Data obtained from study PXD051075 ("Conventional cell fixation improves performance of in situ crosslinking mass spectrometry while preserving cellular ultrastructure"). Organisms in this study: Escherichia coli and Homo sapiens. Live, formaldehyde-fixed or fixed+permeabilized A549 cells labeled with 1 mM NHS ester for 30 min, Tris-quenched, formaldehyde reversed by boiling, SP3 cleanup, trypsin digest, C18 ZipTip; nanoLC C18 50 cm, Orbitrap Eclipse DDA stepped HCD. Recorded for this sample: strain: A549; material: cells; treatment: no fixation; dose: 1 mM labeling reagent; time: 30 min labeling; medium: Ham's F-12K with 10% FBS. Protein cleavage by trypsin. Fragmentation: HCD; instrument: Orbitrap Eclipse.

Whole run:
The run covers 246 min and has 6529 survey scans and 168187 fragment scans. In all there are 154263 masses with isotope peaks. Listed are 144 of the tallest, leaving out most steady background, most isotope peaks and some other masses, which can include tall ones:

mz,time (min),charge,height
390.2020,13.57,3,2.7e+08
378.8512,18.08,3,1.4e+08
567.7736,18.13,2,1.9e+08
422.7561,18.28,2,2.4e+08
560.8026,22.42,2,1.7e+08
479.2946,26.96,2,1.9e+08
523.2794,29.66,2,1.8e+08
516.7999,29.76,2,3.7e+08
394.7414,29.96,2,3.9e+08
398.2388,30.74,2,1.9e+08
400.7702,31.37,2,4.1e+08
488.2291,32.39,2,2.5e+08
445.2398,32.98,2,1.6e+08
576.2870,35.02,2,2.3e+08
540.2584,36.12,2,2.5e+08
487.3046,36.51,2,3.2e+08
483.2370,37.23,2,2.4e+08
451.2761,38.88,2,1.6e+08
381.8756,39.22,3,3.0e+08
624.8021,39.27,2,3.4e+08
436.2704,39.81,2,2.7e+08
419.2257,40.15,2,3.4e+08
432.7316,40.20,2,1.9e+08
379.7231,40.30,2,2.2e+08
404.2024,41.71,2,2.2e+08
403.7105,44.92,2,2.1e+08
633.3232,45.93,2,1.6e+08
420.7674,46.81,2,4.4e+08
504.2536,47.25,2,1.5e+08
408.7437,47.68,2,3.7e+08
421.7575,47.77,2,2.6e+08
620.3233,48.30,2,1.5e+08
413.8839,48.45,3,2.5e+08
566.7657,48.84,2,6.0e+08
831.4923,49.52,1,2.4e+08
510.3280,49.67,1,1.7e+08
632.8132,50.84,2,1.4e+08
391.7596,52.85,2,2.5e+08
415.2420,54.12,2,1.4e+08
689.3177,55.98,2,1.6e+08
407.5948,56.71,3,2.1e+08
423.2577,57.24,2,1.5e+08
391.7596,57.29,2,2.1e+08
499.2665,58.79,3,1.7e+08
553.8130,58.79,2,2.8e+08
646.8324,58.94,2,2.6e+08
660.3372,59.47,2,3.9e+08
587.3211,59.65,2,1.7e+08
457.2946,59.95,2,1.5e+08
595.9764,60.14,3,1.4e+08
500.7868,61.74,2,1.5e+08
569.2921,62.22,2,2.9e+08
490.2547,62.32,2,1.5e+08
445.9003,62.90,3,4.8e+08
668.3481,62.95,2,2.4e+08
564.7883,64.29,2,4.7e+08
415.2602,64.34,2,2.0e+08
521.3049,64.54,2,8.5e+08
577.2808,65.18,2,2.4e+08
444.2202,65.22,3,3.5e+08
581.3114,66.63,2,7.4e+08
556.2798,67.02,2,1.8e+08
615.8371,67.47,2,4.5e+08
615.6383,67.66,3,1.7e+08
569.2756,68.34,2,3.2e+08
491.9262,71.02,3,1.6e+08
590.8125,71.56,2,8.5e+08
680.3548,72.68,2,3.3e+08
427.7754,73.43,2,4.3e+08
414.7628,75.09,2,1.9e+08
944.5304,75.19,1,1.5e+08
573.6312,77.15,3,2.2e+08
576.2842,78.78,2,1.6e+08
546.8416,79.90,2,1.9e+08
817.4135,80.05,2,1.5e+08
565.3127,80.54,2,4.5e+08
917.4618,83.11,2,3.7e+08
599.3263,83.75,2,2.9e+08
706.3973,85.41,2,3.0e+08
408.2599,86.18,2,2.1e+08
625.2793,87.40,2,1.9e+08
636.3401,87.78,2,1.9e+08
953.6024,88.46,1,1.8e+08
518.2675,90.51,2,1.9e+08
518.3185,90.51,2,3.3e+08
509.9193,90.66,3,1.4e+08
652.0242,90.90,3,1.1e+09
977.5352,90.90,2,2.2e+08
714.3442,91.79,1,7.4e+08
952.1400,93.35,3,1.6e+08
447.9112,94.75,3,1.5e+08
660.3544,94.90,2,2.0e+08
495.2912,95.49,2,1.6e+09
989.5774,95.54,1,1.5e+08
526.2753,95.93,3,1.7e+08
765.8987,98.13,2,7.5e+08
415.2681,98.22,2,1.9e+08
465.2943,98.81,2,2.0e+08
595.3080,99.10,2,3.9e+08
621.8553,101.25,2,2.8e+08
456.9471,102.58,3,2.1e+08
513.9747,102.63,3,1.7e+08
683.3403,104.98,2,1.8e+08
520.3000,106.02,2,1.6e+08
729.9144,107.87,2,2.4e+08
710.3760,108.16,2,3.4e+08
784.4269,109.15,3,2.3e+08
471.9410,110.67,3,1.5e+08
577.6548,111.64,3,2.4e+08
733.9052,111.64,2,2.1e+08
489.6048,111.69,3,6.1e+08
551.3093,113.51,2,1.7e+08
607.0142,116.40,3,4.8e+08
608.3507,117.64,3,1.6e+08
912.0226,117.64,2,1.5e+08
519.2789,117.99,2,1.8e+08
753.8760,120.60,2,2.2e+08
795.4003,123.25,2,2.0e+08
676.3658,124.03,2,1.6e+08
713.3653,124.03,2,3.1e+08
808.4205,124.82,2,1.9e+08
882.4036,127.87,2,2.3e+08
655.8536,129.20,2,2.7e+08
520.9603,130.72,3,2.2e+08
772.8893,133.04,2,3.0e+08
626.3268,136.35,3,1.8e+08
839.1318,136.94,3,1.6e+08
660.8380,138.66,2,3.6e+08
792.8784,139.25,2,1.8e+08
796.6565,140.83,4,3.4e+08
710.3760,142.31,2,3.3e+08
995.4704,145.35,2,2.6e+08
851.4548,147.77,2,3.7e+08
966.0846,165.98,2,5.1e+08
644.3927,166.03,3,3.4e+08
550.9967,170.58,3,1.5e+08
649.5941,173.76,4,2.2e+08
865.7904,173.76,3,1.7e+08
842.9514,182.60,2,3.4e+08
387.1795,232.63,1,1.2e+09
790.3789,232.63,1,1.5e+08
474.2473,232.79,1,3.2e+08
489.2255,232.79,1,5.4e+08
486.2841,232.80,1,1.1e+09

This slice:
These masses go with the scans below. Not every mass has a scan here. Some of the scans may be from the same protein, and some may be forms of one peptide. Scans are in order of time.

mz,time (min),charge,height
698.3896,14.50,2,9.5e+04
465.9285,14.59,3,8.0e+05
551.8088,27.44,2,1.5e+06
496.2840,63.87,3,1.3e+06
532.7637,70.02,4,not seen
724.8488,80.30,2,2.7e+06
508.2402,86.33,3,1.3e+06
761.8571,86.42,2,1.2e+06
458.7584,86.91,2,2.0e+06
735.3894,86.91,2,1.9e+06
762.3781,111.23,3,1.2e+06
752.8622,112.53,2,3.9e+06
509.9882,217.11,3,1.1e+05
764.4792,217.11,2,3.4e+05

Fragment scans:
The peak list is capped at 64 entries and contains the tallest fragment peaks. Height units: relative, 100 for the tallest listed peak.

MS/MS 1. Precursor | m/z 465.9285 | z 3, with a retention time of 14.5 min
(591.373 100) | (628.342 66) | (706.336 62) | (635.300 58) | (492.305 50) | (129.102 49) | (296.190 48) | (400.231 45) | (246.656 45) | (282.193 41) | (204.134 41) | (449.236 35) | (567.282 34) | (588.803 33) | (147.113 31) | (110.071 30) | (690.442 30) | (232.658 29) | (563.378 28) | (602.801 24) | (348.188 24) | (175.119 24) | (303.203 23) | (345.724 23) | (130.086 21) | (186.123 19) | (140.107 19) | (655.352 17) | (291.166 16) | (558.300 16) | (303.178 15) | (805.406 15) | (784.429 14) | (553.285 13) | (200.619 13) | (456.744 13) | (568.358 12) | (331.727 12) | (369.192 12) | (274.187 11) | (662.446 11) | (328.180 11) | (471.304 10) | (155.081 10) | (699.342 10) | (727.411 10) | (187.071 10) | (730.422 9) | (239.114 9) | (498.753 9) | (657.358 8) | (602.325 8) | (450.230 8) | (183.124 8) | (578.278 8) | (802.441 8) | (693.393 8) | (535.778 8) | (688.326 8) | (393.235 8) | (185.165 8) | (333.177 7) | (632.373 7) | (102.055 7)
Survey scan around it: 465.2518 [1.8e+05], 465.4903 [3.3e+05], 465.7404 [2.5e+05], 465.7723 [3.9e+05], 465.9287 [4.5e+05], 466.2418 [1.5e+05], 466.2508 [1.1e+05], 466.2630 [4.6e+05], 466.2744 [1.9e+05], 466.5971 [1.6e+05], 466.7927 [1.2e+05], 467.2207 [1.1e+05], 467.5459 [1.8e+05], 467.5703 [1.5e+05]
Hits:
- HRVVVVAGETGSGK - near certain
Source protein: ATP-dependent RNA helicase DHX29 (DHX29, Q7Z478)
Interpreted peaks:
102.055	imm(E)
110.071	imm(H)
129.102	y1-H2O
130.086	y1-NH3
147.113	y1
186.123	y2-H2O
187.071	int. GE
204.134	y2
246.656	b4(2+)
291.166	y3
296.190	b5(2+)
345.724	b6(2+)
348.188	y4
393.235	b3
449.236	y5
492.305	b4
563.378	a5
578.278	y6
591.373	b5
635.300	y7
662.446	a6
688.326	y8-H2O
690.442	b6
706.336	y8
805.406	y9
Further peaks fit a co-eluting peptide: DRGQAGASRPHAPGTPAGR/4 at m/z 465.49, with y1 175.119, y3 303.178, y4 400.231, y6 558.300, y7 655.352

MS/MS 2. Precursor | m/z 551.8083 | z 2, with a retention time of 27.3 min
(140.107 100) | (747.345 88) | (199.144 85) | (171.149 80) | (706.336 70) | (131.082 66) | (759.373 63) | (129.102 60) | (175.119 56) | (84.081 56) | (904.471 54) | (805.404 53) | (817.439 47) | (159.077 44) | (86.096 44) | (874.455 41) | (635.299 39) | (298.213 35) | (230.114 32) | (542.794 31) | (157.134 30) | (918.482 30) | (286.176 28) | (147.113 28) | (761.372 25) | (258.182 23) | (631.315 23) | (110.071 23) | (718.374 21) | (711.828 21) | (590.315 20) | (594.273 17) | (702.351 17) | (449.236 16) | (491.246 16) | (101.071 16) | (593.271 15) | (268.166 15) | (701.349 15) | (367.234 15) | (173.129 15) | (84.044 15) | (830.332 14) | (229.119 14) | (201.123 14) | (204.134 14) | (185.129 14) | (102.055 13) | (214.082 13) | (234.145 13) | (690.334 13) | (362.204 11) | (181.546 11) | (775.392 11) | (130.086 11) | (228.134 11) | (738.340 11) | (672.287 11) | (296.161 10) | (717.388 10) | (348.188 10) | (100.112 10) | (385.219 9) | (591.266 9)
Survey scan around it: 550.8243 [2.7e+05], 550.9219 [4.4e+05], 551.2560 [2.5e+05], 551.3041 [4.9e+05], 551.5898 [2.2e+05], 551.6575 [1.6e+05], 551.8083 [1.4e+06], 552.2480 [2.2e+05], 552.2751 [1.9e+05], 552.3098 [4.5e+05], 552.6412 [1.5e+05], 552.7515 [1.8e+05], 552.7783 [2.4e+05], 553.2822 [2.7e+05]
Against scan 1, this peptide measures about 293.16 Da lighter. The peaks in common include scan 1's y1, y2, y4, y5, y7, y8 and y9. Shifted by that mass: scan 1's b4 to 199.144 (b2 here), b5 to 298.213 (b3 here).
Hits:
- VVVVAGETGSGK - near certain
Source protein: ATP-dependent RNA helicase DHX29 (DHX29, Q7Z478)
Interpreted peaks:
84.044	imm(E-H2O)
84.081	imm(K-NH3)
102.055	imm(E)
129.102	y1-H2O
130.086	y1-NH3
147.113	y1
171.149	a2
199.144	b2
204.134	y2
228.134	int. VAG
298.213	b3
348.188	y4
449.236	y5
635.299	y7
706.336	y8
805.404	y9
904.471	y10

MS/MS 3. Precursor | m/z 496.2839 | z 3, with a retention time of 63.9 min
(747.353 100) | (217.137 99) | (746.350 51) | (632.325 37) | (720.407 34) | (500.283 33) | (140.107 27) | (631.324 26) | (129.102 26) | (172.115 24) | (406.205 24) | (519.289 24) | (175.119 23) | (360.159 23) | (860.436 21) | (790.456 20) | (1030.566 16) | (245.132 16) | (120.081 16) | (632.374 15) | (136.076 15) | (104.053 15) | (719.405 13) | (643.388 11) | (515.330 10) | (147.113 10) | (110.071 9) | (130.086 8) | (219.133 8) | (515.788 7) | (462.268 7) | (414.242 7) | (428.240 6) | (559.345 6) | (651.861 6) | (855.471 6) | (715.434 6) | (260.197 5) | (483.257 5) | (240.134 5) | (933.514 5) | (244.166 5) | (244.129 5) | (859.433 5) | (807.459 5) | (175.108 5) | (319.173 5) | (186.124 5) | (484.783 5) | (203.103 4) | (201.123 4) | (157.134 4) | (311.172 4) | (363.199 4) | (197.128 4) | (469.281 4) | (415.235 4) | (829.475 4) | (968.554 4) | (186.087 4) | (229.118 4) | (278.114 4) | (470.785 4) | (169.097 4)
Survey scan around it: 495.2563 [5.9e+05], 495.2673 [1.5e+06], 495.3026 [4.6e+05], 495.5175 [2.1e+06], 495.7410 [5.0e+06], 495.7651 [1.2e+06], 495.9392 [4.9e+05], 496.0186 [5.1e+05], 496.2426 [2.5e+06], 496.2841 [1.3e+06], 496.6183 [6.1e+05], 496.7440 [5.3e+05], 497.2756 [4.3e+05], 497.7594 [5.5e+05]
Hits:
- K[+56.0262]SGKPGPFLLSGSR - likely
- [+56.0262]-KSGKPGPFLLSGSR - long shot
Positional isomers that this scan does not fully resolve.
Source protein: Platelet-activating factor acetylhydrolase IB subunit beta (PAFAH1B1, P43034)
Interpreted peaks, taking the likeliest candidate:
120.081	imm(F)
157.134	a1
175.119	y1
244.166	a2
311.172	b3-H2O
319.173	y3
406.205	y4
428.240	b8(2+)
484.783	b9(2+)
515.788	y10(2+)
519.289	y5
632.374	y6
651.861	y13(2+)
855.471	b8
933.514	y9
968.554	b9
1030.566	y10

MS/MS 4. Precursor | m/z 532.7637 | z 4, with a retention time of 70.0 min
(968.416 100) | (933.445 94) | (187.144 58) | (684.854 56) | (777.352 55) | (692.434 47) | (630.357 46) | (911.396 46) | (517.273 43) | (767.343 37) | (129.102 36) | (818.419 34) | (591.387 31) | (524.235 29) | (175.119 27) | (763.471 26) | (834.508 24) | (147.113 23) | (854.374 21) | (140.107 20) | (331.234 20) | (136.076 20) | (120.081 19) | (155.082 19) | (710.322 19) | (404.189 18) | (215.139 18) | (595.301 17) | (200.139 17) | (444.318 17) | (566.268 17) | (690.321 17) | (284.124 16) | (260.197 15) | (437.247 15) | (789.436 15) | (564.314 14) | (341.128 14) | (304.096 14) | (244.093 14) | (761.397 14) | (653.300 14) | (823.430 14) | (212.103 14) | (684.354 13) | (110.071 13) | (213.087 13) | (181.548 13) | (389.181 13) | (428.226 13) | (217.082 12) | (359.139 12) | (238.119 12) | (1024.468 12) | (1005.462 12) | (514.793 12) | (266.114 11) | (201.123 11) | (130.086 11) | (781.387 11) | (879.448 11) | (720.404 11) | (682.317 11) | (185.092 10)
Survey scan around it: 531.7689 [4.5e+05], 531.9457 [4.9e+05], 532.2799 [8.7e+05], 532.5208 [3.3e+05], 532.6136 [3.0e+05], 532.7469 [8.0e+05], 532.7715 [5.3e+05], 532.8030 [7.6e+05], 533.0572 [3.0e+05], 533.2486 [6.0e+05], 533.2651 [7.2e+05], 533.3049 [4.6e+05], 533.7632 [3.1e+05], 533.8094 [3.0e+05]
Hits:
- TLK[+56.0262]GHTDSVQDISFDHSGK - long shot
Source protein: Platelet-activating factor acetylhydrolase IB subunit beta (PAFAH1B1, P43034), if the peptide is right
Interpreted peaks:
110.071	imm(H)
120.081	imm(F)
129.102	y1-H2O
130.086	y1-NH3
147.113	y1
187.144	a2
215.139	b2
389.181	y7(2+)
428.226	y4
690.321	y6
777.352	y7
1005.462	y9

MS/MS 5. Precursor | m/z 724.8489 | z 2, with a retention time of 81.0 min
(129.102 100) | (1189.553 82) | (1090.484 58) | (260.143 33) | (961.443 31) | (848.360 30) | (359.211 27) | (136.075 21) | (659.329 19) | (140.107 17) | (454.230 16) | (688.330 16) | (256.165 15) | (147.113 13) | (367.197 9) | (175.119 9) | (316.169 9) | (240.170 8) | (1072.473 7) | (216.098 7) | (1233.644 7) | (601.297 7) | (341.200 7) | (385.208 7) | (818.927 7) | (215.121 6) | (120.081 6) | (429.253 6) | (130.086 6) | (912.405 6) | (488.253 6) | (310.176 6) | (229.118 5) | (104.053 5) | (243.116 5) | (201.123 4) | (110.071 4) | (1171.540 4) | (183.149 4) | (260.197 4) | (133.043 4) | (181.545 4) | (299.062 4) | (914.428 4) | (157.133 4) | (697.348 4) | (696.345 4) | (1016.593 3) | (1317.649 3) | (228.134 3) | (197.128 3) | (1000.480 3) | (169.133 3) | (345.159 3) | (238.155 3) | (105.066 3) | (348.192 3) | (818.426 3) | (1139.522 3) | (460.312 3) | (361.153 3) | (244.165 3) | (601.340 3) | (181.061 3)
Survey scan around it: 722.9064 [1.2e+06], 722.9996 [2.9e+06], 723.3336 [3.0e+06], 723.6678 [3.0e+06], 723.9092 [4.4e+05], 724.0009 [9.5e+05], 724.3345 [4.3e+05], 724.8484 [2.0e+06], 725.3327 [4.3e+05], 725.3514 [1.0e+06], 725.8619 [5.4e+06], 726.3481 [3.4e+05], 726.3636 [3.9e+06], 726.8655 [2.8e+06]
Hits:
- MKVELC[+57.0215]SFSGYK - near certain
Source protein: Large ribosomal subunit protein eL24 (RPL24, P83731)
Interpreted peaks:
104.053	imm(M)
120.081	imm(F)
129.102	y1-H2O
130.086	y1-NH3
133.043	imm(C(cam))
136.075	imm(Y)
147.113	y1
201.123	int. VE-CO
229.118	int. VE
243.116	b2-NH3
260.143	b2
310.176	y2
341.200	b3-H2O
359.211	b3
361.153	int. LC[+57.0215]S
367.197	y3
454.230	y4
488.253	b4
601.297	y5
601.340	b5
659.329	y11(2+)
688.330	y6
848.360	y7
961.443	y8
1072.473	y9-H2O
1090.484	y9
1139.522	b10
1171.540	y10-H2O
1189.553	y10
1317.649	y11

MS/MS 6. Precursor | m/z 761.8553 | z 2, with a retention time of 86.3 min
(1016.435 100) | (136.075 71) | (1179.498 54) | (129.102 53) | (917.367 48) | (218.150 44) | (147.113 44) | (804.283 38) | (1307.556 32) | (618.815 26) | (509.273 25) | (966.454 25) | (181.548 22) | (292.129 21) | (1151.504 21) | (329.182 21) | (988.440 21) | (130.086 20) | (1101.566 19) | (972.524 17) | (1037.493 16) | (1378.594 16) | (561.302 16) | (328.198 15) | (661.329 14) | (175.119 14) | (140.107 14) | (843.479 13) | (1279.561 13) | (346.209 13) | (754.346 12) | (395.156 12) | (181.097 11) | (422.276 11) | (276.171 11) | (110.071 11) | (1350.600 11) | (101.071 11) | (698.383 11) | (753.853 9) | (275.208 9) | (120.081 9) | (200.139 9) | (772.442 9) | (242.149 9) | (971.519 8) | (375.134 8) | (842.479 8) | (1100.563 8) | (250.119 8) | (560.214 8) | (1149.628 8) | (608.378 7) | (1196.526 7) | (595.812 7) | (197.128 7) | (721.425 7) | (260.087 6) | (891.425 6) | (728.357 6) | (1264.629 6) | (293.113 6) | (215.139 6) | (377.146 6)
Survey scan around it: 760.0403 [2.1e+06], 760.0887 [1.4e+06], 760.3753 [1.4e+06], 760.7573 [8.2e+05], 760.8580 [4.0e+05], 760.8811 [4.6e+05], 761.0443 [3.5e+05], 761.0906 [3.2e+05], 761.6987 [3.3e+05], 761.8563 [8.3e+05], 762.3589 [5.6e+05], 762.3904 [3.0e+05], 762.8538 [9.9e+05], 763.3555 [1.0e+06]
Hits:
- SN[+0.9840]GYEEAYSVFKK - very likely
Source protein: Platelet-activating factor acetylhydrolase IB subunit beta (PAFAH1B1, P43034)
Interpreted peaks:
120.081	imm(F)
129.102	y1-H2O
130.086	y1-NH3
136.075	imm(Y)
147.113	y1
260.087	b3
275.208	y2
422.276	y3
608.378	y5
842.479	y7
971.519	y8
1100.563	y9

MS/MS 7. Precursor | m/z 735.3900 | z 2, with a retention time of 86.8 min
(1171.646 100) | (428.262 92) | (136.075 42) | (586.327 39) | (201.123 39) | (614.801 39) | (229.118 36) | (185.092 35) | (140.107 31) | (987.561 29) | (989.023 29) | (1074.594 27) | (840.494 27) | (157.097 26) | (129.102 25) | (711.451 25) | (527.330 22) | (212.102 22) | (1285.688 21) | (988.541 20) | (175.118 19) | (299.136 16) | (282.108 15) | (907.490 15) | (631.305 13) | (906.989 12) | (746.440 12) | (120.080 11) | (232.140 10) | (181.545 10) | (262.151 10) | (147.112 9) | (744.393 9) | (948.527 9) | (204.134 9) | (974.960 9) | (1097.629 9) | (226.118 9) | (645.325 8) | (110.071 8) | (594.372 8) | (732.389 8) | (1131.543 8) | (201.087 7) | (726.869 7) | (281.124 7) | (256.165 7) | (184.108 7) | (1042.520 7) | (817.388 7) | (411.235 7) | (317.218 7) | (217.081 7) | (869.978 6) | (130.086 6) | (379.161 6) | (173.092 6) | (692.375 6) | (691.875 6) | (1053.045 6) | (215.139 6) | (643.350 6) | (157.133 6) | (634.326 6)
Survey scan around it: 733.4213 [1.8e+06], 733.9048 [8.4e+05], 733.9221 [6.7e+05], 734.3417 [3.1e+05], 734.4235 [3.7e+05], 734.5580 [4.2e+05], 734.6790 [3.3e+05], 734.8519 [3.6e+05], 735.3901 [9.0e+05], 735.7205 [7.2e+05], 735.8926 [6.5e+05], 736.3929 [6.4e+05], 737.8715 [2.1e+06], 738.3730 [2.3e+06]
Hits:
- SPNPSFEK[+56.0262]VPVGR - very likely
Source protein: ATP-dependent RNA helicase DHX29 (DHX29, Q7Z478)
Interpreted peaks:
120.080	imm(F)
157.097	a2
175.118	y1
184.108	int. PN-CO
185.092	b2
212.102	int. PN
232.140	y2
281.124	b3-H2O
282.108	b3-NH3
299.136	b3
379.161	b4-NH3
411.235	y4-NH3
428.262	y4
527.330	y5
586.327	y10(2+)
643.350	y11(2+)
645.325	int. PSFEK[+56.0262]
691.875	y12(2+)
692.375	y12(2+)+i
711.451	y6
744.393	int. PSFEK[+56.0262]V
840.494	y7
987.561	y8
1042.520	b9
1074.594	y9
1171.646	y10
1285.688	y11

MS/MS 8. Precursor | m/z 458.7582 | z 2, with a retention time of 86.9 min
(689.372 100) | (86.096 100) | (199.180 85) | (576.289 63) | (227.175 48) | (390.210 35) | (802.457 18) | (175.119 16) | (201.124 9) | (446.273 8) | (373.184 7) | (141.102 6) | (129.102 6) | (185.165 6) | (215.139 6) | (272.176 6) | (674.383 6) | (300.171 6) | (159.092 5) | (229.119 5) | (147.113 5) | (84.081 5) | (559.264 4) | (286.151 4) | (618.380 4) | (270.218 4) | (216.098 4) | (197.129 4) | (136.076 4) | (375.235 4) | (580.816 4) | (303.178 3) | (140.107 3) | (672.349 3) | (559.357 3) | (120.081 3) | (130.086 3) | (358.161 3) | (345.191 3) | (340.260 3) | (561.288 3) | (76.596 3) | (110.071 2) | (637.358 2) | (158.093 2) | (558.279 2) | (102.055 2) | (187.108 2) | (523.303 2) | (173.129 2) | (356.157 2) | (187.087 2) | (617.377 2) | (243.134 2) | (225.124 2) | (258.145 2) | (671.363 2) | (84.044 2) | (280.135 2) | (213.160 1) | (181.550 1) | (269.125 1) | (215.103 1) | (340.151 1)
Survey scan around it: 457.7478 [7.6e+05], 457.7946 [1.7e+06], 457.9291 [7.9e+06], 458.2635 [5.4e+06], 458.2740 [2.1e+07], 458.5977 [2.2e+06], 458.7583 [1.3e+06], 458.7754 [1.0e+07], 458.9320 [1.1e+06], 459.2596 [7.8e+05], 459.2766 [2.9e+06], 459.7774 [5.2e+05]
Hits:
- ELDLASLR - near certain
Source protein: Retinol dehydrogenase 14 (RDH14, Q9HBH5)
Interpreted peaks:
84.044	imm(E-H2O)
86.096	imm(L/I)
102.055	a1
158.093	y1-NH3
175.119	y1
215.139	a2
225.124	b2-H2O
243.134	b2
340.151	b3-H2O
358.161	b3
375.235	y3
446.273	y4
559.357	y5
674.383	y6
Further peaks fit a co-eluting peptide: LLLWSQR/2 at m/z 458.27, with b2 227.175, y2 303.178, b3 340.260, y3 390.210, y4 576.289, y5 689.372, y6 802.457

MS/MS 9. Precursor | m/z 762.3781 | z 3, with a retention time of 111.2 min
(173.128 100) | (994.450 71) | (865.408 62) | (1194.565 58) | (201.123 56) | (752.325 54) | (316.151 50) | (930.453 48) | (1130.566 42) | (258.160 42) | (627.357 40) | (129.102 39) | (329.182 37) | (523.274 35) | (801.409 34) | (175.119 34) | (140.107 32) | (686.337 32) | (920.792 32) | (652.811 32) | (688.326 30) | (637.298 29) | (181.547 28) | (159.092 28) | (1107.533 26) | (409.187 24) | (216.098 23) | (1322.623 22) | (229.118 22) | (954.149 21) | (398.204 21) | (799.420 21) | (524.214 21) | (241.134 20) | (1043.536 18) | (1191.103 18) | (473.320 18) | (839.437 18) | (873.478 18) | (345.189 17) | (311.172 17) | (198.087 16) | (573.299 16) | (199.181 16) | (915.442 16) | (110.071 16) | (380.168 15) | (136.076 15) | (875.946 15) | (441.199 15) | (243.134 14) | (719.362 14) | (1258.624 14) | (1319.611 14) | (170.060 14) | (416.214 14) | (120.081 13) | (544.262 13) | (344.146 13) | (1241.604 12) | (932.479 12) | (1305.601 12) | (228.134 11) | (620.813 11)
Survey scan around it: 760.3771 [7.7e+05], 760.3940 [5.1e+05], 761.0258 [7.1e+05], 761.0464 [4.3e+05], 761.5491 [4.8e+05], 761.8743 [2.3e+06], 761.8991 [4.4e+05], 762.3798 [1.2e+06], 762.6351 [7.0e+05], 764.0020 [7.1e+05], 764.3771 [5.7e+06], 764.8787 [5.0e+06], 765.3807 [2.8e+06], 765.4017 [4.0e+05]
Hits:
- MKVELC[+57.0215]SFSGYK[+56.0262]IYPGHGR - long shot
Source protein: Large ribosomal subunit protein eL24 (RPL24, P83731), if the peptide is right
Interpreted peaks:
110.071	imm(H)
120.081	imm(F)
136.076	imm(Y)
175.119	y1
523.274	y5
686.337	y6
719.362	y12(2+)
799.420	y7
930.453	b15(2+)

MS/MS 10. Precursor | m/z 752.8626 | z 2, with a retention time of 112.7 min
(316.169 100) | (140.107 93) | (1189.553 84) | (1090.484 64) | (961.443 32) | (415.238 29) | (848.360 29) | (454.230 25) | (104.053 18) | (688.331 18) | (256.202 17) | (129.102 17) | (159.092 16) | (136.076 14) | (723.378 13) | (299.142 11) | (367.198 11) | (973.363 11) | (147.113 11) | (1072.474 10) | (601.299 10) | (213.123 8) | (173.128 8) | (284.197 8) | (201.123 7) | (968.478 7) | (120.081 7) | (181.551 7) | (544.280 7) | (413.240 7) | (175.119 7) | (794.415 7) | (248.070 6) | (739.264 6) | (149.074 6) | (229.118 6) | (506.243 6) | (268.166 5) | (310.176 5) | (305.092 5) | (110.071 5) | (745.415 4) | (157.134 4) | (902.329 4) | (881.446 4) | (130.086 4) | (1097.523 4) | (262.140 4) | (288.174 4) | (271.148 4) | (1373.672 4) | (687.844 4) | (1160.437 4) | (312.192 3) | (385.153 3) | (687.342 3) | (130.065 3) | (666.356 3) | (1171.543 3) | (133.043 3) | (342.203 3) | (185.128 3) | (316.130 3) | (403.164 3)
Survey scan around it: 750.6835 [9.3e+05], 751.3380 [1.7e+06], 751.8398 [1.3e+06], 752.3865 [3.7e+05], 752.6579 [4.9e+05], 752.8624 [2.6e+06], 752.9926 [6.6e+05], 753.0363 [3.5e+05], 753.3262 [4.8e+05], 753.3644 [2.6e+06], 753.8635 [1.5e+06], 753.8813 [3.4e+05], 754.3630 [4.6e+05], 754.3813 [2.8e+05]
Against scan 5, the neutral mass is about 56.03 Da heavier. Recurring here: that scan's y3, y4, y5, y6, y7, y8, y9 and y10. Shifted by that mass, divided by the ion's charge: that scan's b2 to 316.169, b3 to 415.238, b4 to 544.280, y11 to 1373.672, y11(2+) to 687.342.
Hits:
- MK[+56.0262]VELC[+57.0215]SFSGYK - very likely
Source protein: Large ribosomal subunit protein eL24 (RPL24, P83731)
Interpreted peaks:
104.053	imm(M)
120.081	imm(F)
129.102	y1-H2O
130.086	y1-NH3
133.043	imm(C(cam))
136.076	imm(Y)
147.113	y1
201.123	int. VE-CO
229.118	int. VE
248.070	int. C[+57.0215]S
256.202	int. K[+56.0262]V-CO
284.197	int. K[+56.0262]V
288.174	a2
299.142	b2-NH3
310.176	y2
316.169	b2
342.203	int. VEL
367.198	y3
385.153	int. ELC[+57.0215]-H2O
403.164	int. ELC[+57.0215]
413.240	int. K[+56.0262]VE
415.238	b3
454.230	y4
544.280	b4
601.299	y5
687.342	y11(2+)
687.844	y11(2+)+i
688.331	y6
848.360	y7
961.443	y8
1072.474	y9-H2O
1090.484	y9
1171.543	y10-H2O
1189.553	y10
1373.672	y11

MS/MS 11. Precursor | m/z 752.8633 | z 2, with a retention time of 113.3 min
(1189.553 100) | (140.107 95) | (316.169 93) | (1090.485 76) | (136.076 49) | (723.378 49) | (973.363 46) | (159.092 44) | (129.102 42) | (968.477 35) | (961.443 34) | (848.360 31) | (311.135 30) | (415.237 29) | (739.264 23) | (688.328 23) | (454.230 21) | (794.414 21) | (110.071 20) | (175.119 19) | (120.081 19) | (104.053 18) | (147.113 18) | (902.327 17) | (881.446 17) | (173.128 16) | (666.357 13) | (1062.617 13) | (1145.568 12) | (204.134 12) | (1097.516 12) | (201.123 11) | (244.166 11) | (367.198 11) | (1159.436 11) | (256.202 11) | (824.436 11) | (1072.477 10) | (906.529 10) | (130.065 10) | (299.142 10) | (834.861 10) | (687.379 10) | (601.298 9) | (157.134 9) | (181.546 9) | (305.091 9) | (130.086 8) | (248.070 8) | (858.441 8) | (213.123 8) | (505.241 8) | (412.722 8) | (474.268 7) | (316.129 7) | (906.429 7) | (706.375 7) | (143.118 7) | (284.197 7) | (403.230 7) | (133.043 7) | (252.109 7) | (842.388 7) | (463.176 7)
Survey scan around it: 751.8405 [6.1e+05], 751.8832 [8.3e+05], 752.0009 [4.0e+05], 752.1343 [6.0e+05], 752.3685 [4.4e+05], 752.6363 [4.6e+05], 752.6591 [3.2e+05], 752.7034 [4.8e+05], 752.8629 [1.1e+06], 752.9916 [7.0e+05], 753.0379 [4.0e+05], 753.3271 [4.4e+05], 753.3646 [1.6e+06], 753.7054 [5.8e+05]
Same precursor as scan 10. The peaks in common include that scan's y3, y4, y5, y6, y7, y8, y9 and y10.
Hits:
- MK[+56.0262]VELC[+57.0215]SFSGYK - very likely
Source protein: Large ribosomal subunit protein eL24 (RPL24, P83731)
Interpreted peaks:
104.053	imm(M)
120.081	imm(F)
129.102	y1-H2O
130.086	y1-NH3
133.043	imm(C(cam))
136.076	imm(Y)
147.113	y1
248.070	int. C[+57.0215]S
256.202	int. K[+56.0262]V-CO
284.197	int. K[+56.0262]V
299.142	b2-NH3
316.169	b2
367.198	y3
415.237	b3
454.230	y4
601.298	y5
688.328	y6
848.360	y7
961.443	y8
1072.477	y9-H2O
1090.485	y9
1189.553	y10

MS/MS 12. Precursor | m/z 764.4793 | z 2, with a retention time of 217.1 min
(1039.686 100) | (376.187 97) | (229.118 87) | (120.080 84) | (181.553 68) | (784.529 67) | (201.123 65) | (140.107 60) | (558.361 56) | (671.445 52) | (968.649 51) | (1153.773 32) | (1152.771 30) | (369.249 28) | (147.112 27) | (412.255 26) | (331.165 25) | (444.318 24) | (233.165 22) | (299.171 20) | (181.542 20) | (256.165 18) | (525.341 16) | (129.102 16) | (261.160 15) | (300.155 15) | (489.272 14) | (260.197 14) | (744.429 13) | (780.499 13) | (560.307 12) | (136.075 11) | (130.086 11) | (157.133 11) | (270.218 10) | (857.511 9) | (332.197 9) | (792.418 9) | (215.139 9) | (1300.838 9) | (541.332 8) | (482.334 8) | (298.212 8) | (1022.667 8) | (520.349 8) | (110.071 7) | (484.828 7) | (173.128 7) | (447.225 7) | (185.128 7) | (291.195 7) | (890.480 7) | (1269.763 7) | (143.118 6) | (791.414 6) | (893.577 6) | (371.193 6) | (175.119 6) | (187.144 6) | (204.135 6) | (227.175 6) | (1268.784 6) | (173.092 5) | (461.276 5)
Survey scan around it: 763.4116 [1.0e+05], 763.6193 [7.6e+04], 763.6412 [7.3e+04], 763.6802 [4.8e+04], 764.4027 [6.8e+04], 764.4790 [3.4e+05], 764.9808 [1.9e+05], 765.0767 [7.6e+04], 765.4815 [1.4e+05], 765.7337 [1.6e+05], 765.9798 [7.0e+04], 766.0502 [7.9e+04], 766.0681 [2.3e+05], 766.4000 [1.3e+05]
Hits:
- DLFIAK[+56.0262]LLNK[+56.0262]LK - very likely
Source protein: ATP-dependent RNA helicase DHX29 (DHX29, Q7Z478)
Interpreted peaks:
120.080	imm(F)
129.102	y1-H2O
130.086	y1-NH3
147.112	y1
157.133	int. IA-CO
185.128	int. IA
201.123	a2
227.175	int. LL
229.118	b2
233.165	int. LF-CO
256.165	int. AK[+56.0262]
260.197	y2
261.160	int. LF
270.218	int. K[+56.0262]L-CO
298.212	int. K[+56.0262]L
299.171	int. NK[+56.0262]
332.197	int. FIA
369.249	int. IAK[+56.0262]
376.187	b3
412.255	int. LNK[+56.0262]
444.318	y3
461.276	a4
482.334	int. IAK[+56.0262]L
484.828	y7(2+)
489.272	b4
520.349	y8(2+)
525.341	int. K[+56.0262]LLN
541.332	y4-NH3
558.361	y4
560.307	b5
671.445	y5
744.429	b6
784.529	y6
857.511	b7
968.649	y7
1022.667	y8-NH3
1039.686	y8
1152.771	y9
1153.773	y9+i

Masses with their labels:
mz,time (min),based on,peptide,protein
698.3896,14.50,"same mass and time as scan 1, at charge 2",HRVVVVAGETGSGK,DHX29
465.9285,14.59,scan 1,HRVVVVAGETGSGK,DHX29
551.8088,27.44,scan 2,VVVVAGETGSGK,DHX29
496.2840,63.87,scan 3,K[+56.0262]SGKPGPFLLSGSR (site uncertain),PAFAH1B1
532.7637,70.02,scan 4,TLK[+56.0262]GHTDSVQDISFDHSGK (only a guess),"PAFAH1B1, if the peptide is right"
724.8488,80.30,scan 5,MKVELC[+57.0215]SFSGYK,RPL24
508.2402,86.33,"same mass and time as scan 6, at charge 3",SN[+0.9840]GYEEAYSVFKK,PAFAH1B1
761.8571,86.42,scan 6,SN[+0.9840]GYEEAYSVFKK,PAFAH1B1
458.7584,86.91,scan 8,ELDLASLR,RDH14
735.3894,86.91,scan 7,SPNPSFEK[+56.0262]VPVGR,DHX29
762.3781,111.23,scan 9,MKVELC[+57.0215]SFSGYK[+56.0262]IYPGHGR (only a guess),"RPL24, if the peptide is right"
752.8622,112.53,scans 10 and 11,MK[+56.0262]VELC[+57.0215]SFSGYK,RPL24
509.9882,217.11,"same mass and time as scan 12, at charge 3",DLFIAK[+56.0262]LLNK[+56.0262]LK,DHX29
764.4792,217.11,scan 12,DLFIAK[+56.0262]LLNK[+56.0262]LK,DHX29

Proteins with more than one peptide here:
- Scans 1, 2, 7 and 12: 4 peptides of ATP-dependent RNA helicase DHX29 (DHX29, Q7Z478). These scans cover residues 394-406, 489-500 and 588-601 of its 1369 residues.
- Scans 3 and 6: 2 peptides of Platelet-activating factor acetylhydrolase IB subunit beta (PAFAH1B1, P43034). These scans cover residues 21-33 and 303-316 of its 410 residues. Scan 4 may belong here too.